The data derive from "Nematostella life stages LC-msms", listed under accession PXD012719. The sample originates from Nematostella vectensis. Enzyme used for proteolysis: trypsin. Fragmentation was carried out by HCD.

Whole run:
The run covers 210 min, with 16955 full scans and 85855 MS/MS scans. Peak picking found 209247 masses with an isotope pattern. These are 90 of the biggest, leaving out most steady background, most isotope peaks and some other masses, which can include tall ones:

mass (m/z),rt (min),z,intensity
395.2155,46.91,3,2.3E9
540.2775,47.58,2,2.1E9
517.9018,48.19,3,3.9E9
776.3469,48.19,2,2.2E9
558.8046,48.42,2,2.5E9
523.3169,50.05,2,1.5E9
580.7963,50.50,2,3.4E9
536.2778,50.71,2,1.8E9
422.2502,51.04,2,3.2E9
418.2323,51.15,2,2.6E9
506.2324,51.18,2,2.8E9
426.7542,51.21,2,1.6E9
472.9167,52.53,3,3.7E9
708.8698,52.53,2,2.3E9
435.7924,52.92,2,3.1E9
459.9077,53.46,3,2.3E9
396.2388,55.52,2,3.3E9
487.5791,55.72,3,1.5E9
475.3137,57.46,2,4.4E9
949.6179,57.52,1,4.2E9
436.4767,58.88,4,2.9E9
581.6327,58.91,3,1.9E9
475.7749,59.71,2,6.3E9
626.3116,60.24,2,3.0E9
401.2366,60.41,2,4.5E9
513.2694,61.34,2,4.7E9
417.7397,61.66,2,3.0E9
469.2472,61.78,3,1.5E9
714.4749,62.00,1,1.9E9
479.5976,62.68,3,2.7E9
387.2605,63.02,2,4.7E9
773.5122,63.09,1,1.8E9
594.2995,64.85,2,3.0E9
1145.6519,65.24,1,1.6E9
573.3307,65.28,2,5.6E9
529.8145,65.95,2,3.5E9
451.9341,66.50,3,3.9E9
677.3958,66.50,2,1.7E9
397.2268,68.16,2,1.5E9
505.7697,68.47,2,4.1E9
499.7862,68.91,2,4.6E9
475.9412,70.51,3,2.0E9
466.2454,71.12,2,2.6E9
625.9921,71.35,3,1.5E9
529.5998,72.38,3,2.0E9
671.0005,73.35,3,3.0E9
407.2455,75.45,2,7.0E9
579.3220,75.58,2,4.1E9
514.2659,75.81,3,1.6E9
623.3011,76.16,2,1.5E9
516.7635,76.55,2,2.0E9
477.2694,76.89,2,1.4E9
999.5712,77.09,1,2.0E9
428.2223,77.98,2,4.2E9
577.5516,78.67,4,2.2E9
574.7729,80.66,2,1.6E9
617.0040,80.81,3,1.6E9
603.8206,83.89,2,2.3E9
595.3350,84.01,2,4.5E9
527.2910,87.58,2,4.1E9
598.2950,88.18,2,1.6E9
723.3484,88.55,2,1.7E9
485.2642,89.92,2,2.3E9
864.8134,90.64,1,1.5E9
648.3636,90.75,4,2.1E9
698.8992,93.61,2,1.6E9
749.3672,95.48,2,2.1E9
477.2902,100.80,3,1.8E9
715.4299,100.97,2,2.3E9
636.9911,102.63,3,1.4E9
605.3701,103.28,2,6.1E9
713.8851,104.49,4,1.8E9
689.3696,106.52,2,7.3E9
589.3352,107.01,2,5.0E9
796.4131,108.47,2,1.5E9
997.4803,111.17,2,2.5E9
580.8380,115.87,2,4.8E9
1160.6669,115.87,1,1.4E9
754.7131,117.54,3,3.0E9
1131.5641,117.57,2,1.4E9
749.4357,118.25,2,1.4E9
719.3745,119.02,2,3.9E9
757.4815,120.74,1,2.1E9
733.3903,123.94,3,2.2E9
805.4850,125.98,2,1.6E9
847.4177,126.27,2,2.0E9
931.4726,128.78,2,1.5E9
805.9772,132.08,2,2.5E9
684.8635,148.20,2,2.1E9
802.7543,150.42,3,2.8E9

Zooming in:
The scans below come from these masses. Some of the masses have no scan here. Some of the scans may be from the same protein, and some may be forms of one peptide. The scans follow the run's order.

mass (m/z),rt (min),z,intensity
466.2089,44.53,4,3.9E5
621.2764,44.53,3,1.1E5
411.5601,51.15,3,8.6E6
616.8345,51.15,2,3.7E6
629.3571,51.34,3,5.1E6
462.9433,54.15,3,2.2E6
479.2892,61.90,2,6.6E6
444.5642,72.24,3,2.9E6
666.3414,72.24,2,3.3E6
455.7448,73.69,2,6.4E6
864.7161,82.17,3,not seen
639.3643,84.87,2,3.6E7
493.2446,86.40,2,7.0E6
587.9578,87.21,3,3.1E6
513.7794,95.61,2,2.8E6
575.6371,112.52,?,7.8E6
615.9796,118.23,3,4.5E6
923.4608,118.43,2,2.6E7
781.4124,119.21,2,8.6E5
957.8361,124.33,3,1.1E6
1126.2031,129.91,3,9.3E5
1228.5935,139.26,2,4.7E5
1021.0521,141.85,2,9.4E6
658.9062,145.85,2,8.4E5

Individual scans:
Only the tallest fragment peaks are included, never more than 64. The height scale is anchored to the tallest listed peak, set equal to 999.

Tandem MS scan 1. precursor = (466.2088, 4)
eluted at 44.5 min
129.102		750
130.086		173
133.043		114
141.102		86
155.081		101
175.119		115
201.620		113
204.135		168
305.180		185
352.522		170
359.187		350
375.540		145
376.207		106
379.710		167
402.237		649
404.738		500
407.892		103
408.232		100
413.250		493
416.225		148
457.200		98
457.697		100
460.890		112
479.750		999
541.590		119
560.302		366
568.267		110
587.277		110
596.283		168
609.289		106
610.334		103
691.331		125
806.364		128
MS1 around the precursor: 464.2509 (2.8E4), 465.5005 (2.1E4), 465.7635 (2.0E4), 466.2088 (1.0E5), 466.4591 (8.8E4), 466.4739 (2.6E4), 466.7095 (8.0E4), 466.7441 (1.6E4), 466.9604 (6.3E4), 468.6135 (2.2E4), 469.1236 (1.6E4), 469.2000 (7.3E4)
Fragment matches: y1-H2O (129.102); y1-NH3 (130.086); a1 (133.043); y4^2+ (201.620); y2 (204.135); y3 (305.180); y4 (402.237); y6 (560.302); y12-H2O^2+ (587.277); y12^2+ (596.283); y7 (691.331); y8 (806.364)
First choice: C(+57.02)GTNTHGAEKDMGTPTGK, probability 0.90

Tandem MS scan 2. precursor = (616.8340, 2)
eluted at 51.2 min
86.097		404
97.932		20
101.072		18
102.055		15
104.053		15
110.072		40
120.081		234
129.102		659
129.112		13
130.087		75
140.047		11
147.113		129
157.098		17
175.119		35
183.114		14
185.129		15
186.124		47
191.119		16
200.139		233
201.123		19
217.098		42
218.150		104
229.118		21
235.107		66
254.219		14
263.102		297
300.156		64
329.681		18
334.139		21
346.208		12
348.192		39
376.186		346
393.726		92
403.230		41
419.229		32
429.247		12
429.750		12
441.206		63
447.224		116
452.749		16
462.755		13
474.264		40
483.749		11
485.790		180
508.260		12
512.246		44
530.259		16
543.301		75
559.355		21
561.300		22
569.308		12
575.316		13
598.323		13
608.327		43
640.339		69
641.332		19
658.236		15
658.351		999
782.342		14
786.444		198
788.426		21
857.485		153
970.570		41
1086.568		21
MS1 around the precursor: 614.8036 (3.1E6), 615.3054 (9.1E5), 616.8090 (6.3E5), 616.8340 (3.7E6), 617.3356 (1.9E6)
Fragment matches: L/I immonium (86.097); Q immonium (101.072); F immonium (120.081); y1-H2O (129.102); y1-NH3 (130.087); y1 (147.113); internal LA (185.129); y2-H2O (200.139); y2-NH3 (201.123); y2 (218.150); internal DL (229.118); a2 (235.107); b2 (263.102); internal DLA (300.156); y7^2+ (329.681); y3 (346.208); a3 (348.192); b3 (376.186); y8^2+ (393.726); y4 (403.230); a4 (419.229); y9^2+ (429.247); y9^2+ isotope (429.750); internal PSAGQ (441.206); b4 (447.224); y5 (474.264); y10^2+ (485.790); b10^2+ (508.260); internal PSAGQA (512.246); y11^2+ (543.301); y6 (561.300); b5 (575.316); prec-NH3^2+ (608.327); y7-H2O (640.339); y7-NH3 (641.332); y7 (658.351); y8 (786.444); y9 (857.485); y10 (970.570); b11 (1086.568)
First choice: FDLAKPSAGQAK, probability 0.99

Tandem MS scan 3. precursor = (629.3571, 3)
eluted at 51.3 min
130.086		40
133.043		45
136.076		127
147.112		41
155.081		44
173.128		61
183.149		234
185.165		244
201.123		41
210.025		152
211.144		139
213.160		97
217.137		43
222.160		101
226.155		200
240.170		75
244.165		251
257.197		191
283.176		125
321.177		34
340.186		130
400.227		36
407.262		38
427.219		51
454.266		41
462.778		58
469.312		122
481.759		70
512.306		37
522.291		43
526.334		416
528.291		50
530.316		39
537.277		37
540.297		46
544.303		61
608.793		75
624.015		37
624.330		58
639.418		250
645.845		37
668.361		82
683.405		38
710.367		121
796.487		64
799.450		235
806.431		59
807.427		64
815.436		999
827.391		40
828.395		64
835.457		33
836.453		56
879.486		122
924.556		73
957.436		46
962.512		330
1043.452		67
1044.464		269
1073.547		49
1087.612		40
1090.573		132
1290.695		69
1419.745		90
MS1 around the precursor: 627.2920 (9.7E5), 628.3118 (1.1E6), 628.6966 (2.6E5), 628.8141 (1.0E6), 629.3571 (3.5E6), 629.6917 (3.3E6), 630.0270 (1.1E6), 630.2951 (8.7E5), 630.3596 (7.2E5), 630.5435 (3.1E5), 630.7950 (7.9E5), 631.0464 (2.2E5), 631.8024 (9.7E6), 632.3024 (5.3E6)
Fragment matches: no assignments
First choice: no confident match

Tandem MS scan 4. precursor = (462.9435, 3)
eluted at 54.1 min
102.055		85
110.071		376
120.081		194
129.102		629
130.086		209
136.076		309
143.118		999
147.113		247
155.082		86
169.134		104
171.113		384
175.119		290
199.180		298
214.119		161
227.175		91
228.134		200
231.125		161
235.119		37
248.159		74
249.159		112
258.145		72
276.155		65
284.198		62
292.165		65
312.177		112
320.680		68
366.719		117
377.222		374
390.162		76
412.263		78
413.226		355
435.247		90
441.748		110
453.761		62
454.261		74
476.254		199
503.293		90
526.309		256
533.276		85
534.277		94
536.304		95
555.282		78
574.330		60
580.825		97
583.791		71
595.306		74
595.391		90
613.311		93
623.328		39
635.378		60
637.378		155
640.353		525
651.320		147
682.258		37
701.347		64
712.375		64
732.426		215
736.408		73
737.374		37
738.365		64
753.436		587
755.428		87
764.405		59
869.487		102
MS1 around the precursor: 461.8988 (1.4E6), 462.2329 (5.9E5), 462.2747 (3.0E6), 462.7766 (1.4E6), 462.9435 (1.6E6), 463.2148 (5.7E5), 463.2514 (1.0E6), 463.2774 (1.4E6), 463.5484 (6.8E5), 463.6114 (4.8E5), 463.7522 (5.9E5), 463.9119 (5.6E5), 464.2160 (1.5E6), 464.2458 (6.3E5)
Fragment matches: E immonium (102.055); H immonium (110.071); F immonium (120.081); y1-H2O (129.102); y1-NH3 (130.086); Y immonium (136.076); y1 (147.113); a2 (199.180); b2 (227.175); y2-H2O (258.145); y2 (276.155); y6^2+ (366.719); y7^2+ (435.247); y4 (536.304); y9^2+ (580.825); y5 (635.378); y6 (732.426); y7 (869.487)
First choice: LLYKHPVFIEK, probability 0.99

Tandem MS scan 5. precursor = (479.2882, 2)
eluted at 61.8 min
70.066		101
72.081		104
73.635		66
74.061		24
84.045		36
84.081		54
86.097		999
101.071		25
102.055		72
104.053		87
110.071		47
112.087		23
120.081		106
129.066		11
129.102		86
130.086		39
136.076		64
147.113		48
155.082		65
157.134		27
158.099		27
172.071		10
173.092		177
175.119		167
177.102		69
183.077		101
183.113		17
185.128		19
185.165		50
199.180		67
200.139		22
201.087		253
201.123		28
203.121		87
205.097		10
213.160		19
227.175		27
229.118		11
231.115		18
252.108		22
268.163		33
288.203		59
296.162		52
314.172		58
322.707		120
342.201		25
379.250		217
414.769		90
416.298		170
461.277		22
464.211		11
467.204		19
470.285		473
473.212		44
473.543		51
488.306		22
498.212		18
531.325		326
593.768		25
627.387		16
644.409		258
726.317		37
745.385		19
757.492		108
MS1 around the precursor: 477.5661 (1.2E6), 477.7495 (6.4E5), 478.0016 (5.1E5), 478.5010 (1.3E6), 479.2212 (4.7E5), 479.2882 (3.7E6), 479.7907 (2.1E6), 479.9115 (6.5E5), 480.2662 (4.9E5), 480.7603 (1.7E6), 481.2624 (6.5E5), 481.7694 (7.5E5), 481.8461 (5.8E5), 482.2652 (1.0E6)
Fragment matches: E-H2O immonium (84.045); K-NH3 immonium (84.081); L/I immonium (86.097); a1 (102.055); R-NH3 immonium (112.087); y1-H2O (129.102); y1-NH3 (130.086); y1 (147.113); internal AI-CO (157.134); a2 (173.092); b2-H2O (183.077); internal AI (185.128); internal IL-CO (199.180); b2 (201.087); internal DL-CO (201.123); internal IL (227.175); internal DL (229.118); b3-H2O (296.162); b3 (314.172); y5^2+ (322.707); y6^2+ (379.250); y7^2+ (414.769); prec-H2O^2+ (470.285); y4 (531.325); y5-NH3 (627.387); y5 (644.409); y6 (757.492)
First choice: EAILRDLK, probability 0.35; EAILDRLK, probability 0.35; something unlisted, probability 0.30
Two adjacent residues could be the other way round.

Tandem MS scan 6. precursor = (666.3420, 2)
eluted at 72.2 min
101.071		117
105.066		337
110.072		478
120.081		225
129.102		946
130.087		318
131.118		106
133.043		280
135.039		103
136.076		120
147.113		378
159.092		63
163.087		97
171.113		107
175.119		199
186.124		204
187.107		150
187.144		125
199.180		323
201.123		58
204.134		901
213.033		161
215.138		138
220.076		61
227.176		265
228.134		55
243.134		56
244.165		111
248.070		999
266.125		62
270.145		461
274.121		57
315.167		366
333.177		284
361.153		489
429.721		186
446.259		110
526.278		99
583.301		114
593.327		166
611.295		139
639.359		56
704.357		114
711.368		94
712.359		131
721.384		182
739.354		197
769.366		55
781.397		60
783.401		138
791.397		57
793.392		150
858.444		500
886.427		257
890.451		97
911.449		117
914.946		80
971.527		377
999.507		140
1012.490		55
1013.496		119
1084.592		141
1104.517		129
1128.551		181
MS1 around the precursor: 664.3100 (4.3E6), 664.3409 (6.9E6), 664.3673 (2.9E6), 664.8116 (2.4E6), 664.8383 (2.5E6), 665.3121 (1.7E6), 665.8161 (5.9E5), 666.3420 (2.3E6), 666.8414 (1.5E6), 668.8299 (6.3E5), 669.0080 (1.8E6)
Fragment matches: Q immonium (101.071); H immonium (110.072); F immonium (120.081); y1-H2O (129.102); y1-NH3 (130.087); C(cam) immonium (133.043); y1 (147.113); y2-H2O (186.124); y2-NH3 (187.107); internal IL-CO (199.180); y2 (204.134); internal IE-CO (215.138); a2 (220.076); internal IL (227.176); internal IE (243.134); b2 (248.070); internal HQ (266.125); internal C(+57.02)I (274.121); y3-H2O (315.167); y3 (333.177); b3 (361.153); y7^2+ (429.721); y4 (446.259); internal LHQF (526.278); a5 (583.301); y5 (593.327); b5 (611.295); y6-NH3 (704.357); y6 (721.384); b6 (739.354); y7 (858.444); b7 (886.427); y8 (971.527); b8 (999.507); b9 (1128.551)
First choice: SC(+57.02)ILHQFIEGK, probability 0.99

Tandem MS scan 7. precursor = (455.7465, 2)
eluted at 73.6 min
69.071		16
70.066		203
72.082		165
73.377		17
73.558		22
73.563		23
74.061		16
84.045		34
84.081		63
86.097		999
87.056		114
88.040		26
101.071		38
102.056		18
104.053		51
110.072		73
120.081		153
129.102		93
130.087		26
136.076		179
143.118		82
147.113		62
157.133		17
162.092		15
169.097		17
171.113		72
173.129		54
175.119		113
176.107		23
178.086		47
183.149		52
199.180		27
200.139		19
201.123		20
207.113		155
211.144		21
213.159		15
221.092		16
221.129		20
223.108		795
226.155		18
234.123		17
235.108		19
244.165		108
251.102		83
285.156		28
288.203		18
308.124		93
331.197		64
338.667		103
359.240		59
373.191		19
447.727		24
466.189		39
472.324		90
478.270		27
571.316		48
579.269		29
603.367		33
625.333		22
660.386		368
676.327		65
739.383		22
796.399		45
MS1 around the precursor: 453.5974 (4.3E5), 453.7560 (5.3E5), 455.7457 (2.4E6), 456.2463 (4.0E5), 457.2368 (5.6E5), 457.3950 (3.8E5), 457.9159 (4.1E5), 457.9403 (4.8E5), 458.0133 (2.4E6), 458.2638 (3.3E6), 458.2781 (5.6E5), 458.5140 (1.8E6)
Fragment matches: L/I immonium (86.097); M immonium (104.053); Y immonium (136.076); y1 (175.119); internal YG (221.092); a2 (223.108); b2 (251.102); y2 (288.203); b3 (308.124); y3 (359.240); internal GMLA (373.191); y4 (472.324); y5 (603.367); y6 (660.386)
First choice: SYGMLAIR, probability 0.90

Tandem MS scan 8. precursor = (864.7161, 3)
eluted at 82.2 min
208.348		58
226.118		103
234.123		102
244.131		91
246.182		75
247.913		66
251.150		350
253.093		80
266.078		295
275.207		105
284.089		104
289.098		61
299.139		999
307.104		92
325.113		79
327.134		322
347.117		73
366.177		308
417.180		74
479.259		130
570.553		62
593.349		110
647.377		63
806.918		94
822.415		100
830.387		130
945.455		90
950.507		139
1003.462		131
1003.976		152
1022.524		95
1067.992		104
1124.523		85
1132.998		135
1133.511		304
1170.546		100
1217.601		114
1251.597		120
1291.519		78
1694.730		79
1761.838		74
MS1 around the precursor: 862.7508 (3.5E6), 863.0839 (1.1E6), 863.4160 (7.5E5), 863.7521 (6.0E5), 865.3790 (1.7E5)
Fragment matches: y2 (275.207); a2 (299.139); b2 (327.134); y14^2+ (945.455); y17^2+ (1132.998); y9 (1217.601)
First choice: YYMEDKGWWDQDQEQQWKK as its M+1 isotope, probability 0.60; something unlisted, probability 0.40

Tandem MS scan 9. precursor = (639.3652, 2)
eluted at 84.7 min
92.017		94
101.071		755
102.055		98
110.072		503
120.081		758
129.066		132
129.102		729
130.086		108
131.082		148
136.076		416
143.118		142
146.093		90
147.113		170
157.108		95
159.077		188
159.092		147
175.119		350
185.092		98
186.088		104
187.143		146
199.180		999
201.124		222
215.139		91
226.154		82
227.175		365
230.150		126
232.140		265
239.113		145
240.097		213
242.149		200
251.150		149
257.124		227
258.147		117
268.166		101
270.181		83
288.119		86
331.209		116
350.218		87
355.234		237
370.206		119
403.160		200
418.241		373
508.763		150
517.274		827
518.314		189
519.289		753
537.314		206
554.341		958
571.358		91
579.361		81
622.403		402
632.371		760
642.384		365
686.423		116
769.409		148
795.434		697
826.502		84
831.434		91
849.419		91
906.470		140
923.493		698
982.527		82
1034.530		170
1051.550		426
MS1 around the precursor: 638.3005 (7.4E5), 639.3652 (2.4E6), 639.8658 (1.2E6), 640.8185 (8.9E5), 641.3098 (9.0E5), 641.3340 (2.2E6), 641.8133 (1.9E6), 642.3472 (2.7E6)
Fragment matches: Q immonium (101.071); Y immonium (136.076); y1-H2O (157.108); y1 (175.119); internal LT-CO (187.143); a2 (199.180); internal LT (215.139); b2 (227.175); y2 (232.140); internal LQ (242.149); internal QQ (257.124); y3 (331.209); b3 (355.234); internal LQQ (370.206); y4 (418.241); y9-H2O^2+ (517.274); y5 (519.289); y6 (632.371); y7 (795.434); y8-NH3 (906.470); y8 (923.493); y9-NH3 (1034.530); y9 (1051.550)
First choice: LLQQYLTSVGR, probability 0.99

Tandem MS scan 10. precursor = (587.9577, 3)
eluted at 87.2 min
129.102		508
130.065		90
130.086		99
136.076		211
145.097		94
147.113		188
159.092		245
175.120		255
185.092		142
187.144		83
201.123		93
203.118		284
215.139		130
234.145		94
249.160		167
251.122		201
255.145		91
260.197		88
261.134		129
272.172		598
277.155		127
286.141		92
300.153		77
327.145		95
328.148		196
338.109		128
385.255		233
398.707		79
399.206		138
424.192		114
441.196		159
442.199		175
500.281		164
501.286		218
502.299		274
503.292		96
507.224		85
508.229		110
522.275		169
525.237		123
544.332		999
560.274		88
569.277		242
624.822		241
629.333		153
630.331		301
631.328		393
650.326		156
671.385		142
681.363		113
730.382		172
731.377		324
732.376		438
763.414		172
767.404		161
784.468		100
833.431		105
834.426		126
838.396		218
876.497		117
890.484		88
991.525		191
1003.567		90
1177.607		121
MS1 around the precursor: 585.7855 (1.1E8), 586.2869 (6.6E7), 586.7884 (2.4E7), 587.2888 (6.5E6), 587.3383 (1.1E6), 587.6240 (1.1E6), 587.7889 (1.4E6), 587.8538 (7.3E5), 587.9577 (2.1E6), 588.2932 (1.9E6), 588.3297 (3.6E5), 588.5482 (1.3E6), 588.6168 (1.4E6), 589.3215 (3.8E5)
Fragment matches: y1-H2O (129.102); y1-NH3 (130.086); y1 (147.113); W immonium (159.092); y4 (522.275); y10^2+ (624.822); y5 (650.326); y11^2+ (681.363); y6 (763.414); y13^2+ (767.404); y7 (876.497); y8 (991.525); y9 (1177.607)
First choice: GGNGDLAWDLIQSC(+57.02)KK, probability 0.99

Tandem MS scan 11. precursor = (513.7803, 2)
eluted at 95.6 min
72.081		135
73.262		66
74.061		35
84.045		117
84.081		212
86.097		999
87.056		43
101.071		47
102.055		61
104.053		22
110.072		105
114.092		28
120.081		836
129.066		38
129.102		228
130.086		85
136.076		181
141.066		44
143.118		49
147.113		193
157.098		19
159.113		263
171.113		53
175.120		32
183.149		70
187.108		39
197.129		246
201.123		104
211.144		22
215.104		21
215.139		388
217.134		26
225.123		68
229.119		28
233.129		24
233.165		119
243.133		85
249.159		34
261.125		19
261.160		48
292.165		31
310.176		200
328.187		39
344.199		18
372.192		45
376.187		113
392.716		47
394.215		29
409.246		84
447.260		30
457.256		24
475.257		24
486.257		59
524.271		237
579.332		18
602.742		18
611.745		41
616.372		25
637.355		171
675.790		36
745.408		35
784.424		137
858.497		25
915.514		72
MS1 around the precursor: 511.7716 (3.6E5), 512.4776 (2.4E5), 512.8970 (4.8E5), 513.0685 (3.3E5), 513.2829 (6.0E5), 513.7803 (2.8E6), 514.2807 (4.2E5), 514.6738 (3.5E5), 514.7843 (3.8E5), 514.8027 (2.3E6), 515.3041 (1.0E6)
Fragment matches: V immonium (72.081); E-H2O immonium (84.045); K-NH3 immonium (84.081); L/I immonium (86.097); a1 (102.055); F immonium (120.081); y1-H2O (129.102); y1-NH3 (130.086); Y immonium (136.076); y1 (147.113); internal DV-CO (187.108); internal LD-CO (201.123); internal DV (215.104); a2 (215.139); b2-H2O (225.123); internal LD (229.119); internal LF-CO (233.165); b2 (243.133); internal LF (261.160); y2-H2O (292.165); y2 (310.176); internal LDV (328.187); b3-H2O (372.192); internal FLD (376.187); y6^2+ (392.716); y3 (409.246); internal FLDV (475.257); y4 (524.271); y5 (637.355); y6 (784.424)
First choice: ELFLDVYK, probability 0.99

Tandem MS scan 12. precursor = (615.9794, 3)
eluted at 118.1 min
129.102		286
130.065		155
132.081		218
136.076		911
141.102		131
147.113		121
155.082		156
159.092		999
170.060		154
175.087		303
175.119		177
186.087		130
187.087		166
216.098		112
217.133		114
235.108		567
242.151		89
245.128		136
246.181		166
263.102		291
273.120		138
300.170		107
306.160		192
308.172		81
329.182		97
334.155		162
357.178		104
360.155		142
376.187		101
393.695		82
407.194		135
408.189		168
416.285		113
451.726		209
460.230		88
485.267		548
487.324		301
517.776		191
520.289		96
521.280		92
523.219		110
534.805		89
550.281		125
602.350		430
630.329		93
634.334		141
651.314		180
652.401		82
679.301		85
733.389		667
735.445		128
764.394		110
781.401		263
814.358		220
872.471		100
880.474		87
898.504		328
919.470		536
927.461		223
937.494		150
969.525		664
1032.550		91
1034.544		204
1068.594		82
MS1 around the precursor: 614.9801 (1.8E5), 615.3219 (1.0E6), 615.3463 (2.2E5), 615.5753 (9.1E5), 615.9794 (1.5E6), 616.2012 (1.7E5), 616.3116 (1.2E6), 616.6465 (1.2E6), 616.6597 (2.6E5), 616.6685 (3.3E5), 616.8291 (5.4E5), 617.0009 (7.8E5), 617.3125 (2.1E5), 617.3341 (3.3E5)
Fragment matches: y1-H2O (129.102); Y immonium (136.076); y1 (147.113); W immonium (159.092); internal AGI (242.151); y2 (246.181); internal DAGI (357.178); internal DPF (360.155); b3 (407.194); internal PFY (408.189); y4 (416.285); y8-NH3^2+ (451.726); y5 (487.324); internal DPFY (523.219); y6 (602.350); b5 (651.314); y7 (733.389); y8 (919.470); b7 (927.461); y9 (1032.550)
First choice: YKDPFYLWMDAGIVK, probability 0.99

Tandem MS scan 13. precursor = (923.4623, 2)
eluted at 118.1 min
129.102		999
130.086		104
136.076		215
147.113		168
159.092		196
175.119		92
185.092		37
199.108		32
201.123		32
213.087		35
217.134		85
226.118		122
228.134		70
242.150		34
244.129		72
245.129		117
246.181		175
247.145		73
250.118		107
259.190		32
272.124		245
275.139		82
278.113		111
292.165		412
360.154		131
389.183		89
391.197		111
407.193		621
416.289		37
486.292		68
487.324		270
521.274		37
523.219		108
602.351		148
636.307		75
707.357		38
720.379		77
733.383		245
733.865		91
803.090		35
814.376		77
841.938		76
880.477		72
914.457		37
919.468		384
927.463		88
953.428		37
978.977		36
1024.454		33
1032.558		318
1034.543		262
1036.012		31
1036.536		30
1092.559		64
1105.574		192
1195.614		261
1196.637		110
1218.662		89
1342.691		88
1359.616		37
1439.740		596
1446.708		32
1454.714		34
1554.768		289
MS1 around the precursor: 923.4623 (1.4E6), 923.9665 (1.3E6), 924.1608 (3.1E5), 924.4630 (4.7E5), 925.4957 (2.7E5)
Same neutral mass as scan 12, in a different charge state and at about the same time. Shared peaks include that scan's y1, y2, y4, y5, y6, y7, y8 and y9.
Fragment matches: y1-H2O (129.102); y1-NH3 (130.086); Y immonium (136.076); y1 (147.113); W immonium (159.092); internal DP-CO (185.092); internal DP (213.087); internal PF-CO (217.134); internal AGI (242.150); internal KD (244.129); internal PF (245.129); y2 (246.181); b2-NH3 (275.139); b2 (292.165); internal DPF (360.154); b3-H2O (389.183); b3 (407.193); y4 (416.289); y5 (487.324); internal PFYL (521.274); internal DPFY (523.219); y6 (602.351); internal PFYLW (707.357); y12^2+ (720.379); y7 (733.383); b6 (814.376); y14^2+ (841.938); prec-H2O^2+ (914.457); y8 (919.468); b7 (927.463); y9 (1032.558); y10 (1195.614); y11 (1342.691); b10 (1359.616); y12 (1439.740); y13 (1554.768)
First choice: YKDPFYLWMDAGIVK, probability 0.99

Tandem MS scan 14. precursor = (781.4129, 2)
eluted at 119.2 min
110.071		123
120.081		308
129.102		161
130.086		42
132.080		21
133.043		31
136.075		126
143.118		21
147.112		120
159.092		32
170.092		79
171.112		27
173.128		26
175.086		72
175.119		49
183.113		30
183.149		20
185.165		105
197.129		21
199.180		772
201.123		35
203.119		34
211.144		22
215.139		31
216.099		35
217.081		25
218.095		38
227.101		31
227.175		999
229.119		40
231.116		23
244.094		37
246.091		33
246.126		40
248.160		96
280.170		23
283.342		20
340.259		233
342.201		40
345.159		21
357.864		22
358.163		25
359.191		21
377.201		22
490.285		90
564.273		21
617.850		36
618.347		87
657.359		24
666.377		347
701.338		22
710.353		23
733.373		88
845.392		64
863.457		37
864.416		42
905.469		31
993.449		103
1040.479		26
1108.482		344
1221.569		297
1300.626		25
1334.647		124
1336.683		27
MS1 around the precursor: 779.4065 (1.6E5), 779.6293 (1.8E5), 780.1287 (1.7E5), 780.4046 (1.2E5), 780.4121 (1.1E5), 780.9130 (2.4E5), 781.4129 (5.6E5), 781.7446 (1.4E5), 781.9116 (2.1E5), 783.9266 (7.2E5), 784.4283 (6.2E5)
Fragment matches: y1-H2O (129.102); y1-NH3 (130.086); y1 (147.112); a2 (199.180); internal LD-CO (201.123); internal DQ-CO (216.099); b2 (227.175); internal LD (229.119); internal DQ (244.094); y2 (248.160); b3 (340.259); internal ILD (342.201); internal LDE (358.163); y3-H2O (359.191); y3 (377.201); y4 (490.285); y5 (618.347); y6 (733.373); y7 (864.416); y8 (993.449); y9 (1108.482); y10 (1221.569); y11 (1334.647)
First choice: ILILDEMDQLETK as its M+1 isotope, probability 0.99

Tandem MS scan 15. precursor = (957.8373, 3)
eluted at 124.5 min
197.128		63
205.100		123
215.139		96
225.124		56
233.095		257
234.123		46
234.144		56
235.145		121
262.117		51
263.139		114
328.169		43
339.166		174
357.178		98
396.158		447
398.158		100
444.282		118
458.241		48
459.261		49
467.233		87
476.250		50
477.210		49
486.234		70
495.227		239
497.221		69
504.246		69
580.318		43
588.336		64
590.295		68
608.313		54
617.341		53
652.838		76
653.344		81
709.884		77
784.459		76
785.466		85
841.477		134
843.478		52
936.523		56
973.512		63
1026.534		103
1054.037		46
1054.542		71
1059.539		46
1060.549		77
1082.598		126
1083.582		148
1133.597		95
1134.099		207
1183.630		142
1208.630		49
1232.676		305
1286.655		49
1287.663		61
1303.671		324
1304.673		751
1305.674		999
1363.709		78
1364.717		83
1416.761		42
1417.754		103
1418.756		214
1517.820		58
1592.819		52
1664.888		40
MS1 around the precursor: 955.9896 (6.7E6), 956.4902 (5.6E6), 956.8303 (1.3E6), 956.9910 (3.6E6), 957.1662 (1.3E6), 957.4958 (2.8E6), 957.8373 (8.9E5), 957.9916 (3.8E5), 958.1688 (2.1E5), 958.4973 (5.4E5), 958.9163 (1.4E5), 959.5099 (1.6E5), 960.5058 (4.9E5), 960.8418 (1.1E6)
Fragment matches: a2 (215.139); b2-H2O (225.124); b3-H2O (339.166); b3 (357.178); a4 (476.250); b4-H2O (486.234); b4 (504.246); y9 (936.523); b9-H2O (973.512); y20^2+ (1026.534); y22^2+ (1133.597); y22^2+ isotope (1134.099); y12 (1232.676); y25-H2O^2+ (1304.673); y13 (1363.709); y13 isotope (1364.717); y15 (1592.819)
First choice: ELNFVTISSTLATQMPQASGAAYALKR as its M+3 isotope, probability 0.90

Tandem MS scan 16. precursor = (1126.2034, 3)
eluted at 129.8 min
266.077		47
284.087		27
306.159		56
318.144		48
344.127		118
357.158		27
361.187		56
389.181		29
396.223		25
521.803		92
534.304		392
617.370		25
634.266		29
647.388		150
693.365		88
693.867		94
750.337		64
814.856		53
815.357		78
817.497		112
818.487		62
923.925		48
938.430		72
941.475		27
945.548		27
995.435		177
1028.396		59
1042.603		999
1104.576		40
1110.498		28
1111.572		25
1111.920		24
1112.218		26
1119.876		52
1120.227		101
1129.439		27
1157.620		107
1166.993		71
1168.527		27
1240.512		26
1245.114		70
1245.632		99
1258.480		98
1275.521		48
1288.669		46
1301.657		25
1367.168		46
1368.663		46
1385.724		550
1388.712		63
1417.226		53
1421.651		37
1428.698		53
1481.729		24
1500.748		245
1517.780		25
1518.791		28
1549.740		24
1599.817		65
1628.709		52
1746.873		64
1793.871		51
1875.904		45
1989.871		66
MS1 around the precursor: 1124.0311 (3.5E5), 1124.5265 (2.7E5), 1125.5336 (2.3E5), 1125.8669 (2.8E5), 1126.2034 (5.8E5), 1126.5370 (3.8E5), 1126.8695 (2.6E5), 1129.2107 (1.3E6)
Fragment matches: b3 (318.144); internal DPM (344.127); internal PGAM (357.158); a4 (361.187); b4 (389.181); internal PQGI (396.223); y9^2+ (521.803); y4 (534.304); b6 (634.266); y5 (647.388); y12^2+ (693.365); y12^2+ isotope (693.867); b13^2+ (750.337); b14^2+ (814.856); b14^2+ isotope (815.357); y7 (817.497); y8 (945.548); b17^2+ (995.435); b9 (1028.396); y9 (1042.603); b10 (1129.439); y10 (1157.620); b20^2+ (1166.993); b11 (1258.480); y11 (1288.669); y12 (1385.724); y13 (1500.748); y14 (1599.817); b14 (1628.709); y15 (1746.873); y16 (1875.904); b17 (1989.871)
First choice: YPGAMNC(+57.02)SFTEKLEFVDPMDPQGIIPVYR as its M+2 isotope, probability 0.99

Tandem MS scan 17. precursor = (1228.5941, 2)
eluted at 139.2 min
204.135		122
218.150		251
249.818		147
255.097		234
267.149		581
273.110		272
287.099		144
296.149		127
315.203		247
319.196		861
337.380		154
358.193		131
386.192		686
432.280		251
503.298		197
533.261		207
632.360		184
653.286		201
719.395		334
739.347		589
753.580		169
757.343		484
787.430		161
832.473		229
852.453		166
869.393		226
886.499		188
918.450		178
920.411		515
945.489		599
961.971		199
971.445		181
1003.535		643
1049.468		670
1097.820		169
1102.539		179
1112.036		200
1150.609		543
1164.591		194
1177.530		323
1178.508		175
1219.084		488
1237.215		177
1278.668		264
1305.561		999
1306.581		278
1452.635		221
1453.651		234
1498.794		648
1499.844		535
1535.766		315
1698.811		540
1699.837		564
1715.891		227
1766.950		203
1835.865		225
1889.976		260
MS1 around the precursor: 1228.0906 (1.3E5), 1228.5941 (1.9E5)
Fragment matches: no assignments
First choice: unassigned

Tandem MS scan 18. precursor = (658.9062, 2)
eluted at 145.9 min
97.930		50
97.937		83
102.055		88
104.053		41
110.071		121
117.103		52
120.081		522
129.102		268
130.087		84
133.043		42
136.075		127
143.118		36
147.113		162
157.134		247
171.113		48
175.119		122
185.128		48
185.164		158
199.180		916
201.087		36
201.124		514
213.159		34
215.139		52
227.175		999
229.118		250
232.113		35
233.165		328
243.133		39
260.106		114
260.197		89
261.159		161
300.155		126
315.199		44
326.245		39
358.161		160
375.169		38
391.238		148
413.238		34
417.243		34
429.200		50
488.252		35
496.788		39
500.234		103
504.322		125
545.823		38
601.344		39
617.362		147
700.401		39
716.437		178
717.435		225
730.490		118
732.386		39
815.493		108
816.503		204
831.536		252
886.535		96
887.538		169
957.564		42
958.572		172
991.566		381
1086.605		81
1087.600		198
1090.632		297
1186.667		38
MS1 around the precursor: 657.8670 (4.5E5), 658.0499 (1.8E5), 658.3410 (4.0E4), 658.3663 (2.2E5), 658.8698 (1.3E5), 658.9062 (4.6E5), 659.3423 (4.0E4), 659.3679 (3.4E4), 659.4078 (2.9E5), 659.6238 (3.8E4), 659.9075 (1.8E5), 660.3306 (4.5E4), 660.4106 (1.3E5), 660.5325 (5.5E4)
Fragment matches: M immonium (104.053); y1-H2O (129.102); y1-NH3 (130.087); C(cam) immonium (133.043); y1 (147.113); a2 (199.180); b2 (227.175); y2 (260.197); b3 (326.245); internal C(+57.02)TL (375.169); y3 (391.238); internal C(+57.02)TLL (488.252); y4 (504.322); y9^2+ (545.823); b6 (700.401); y6 (730.490); y7 (831.536); y8 (991.566); y9 (1090.632)
First choice: LLVC(+57.02)TLLLMLK, probability 0.99
Probable second peptide in the scan: DLEAAVVSLLER, 2+, precursor 657.87. Ions: y1 (175.119); b2 (229.118); b3 (358.161); y3 (417.243); b4 (429.200); b5 (500.234); y5 (617.362); y7 (815.493); y8 (886.535)

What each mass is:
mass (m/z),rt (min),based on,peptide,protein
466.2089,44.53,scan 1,C(+57.02)GTNTHGAEKDMGTPTGK,alpha-L-fucosidase (A7RWS4)
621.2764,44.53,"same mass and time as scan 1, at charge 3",C(+57.02)GTNTHGAEKDMGTPTGK,alpha-L-fucosidase (A7RWS4)
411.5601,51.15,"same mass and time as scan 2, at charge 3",FDLAKPSAGQAK,alpha-L-fucosidase (A7RWS4)
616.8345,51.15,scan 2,FDLAKPSAGQAK,alpha-L-fucosidase (A7RWS4)
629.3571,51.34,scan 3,no label,-
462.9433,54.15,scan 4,LLYKHPVFIEK,alpha-L-fucosidase (A7RWS4)
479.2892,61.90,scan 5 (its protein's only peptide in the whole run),EAILRDLK (only a guess),"Coiled-coil domain-containing protein 81 (A7SC01), if the peptide is right (rests on one peptide)"
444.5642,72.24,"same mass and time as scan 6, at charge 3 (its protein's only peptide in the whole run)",SC(+57.02)ILHQFIEGK,small monomeric GTPase (A7RZT6) (rests on one peptide)
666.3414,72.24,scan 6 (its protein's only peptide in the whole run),SC(+57.02)ILHQFIEGK,small monomeric GTPase (A7RZT6) (rests on one peptide)
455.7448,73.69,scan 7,SYGMLAIR,2-oxoisovalerate dehydrogenase subunit alpha (A7RZV6)
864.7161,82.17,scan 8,YYMEDKGWWDQDQEQQWKK as its M+1 isotope (uncertain),"2-oxoisovalerate dehydrogenase subunit alpha (A7RZV6), if the peptide is right"
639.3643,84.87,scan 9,LLQQYLTSVGR,alpha-L-fucosidase (A7RWS4)
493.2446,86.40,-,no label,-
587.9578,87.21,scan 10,GGNGDLAWDLIQSC(+57.02)KK,alpha-L-fucosidase (A7RWS4)
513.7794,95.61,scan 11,ELFLDVYK,2-oxoisovalerate dehydrogenase subunit alpha (A7RZV6)
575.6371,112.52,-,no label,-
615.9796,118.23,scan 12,YKDPFYLWMDAGIVK,alpha-L-fucosidase (A7RWS4)
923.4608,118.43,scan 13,YKDPFYLWMDAGIVK,alpha-L-fucosidase (A7RWS4)
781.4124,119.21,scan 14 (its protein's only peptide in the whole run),ILILDEMDQLETK as its M+1 isotope,Cell division control protein 6 homolog (A7RGA8) (rests on one peptide)
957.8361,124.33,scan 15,ELNFVTISSTLATQMPQASGAAYALKR as its M+3 isotope,2-oxoisovalerate dehydrogenase subunit alpha (A7RZV6)
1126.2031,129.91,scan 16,YPGAMNC(+57.02)SFTEKLEFVDPMDPQGIIPVYR as its M+2 isotope,2-oxoisovalerate dehydrogenase subunit alpha (A7RZV6)
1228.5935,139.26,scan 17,no label,-
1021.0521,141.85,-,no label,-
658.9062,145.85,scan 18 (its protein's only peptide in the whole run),LLVC(+57.02)TLLLMLK,Cell division control protein 6 homolog (A7RGA8) (rests on one peptide)

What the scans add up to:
- Scans 1, 2, 4, 9, 10, 12 and 13: 6 peptides of alpha-L-fucosidase (NEMVEDRAFT_v1g203311, A7RWS4). These scans cover residues 24-35, 118-133, 184-198, 252-269, 301-311 and 344-354 of its 504 residues.
- Scans 7, 11, 15 and 16: 4 peptides of 2-oxoisovalerate dehydrogenase subunit alpha (NEMVEDRAFT_v1g183894, A7RZV6). These scans cover residues 50-78, 197-223, 288-295 and 405-412 of its 444 residues. Scan 8 may belong here too.
- Scans 14 and 18: 2 peptides of Cell division control protein 6 homolog (NEMVEDRAFT_v1g80906, A7RGA8). These scans cover residues 124-136 and 314-324 of its 411 residues.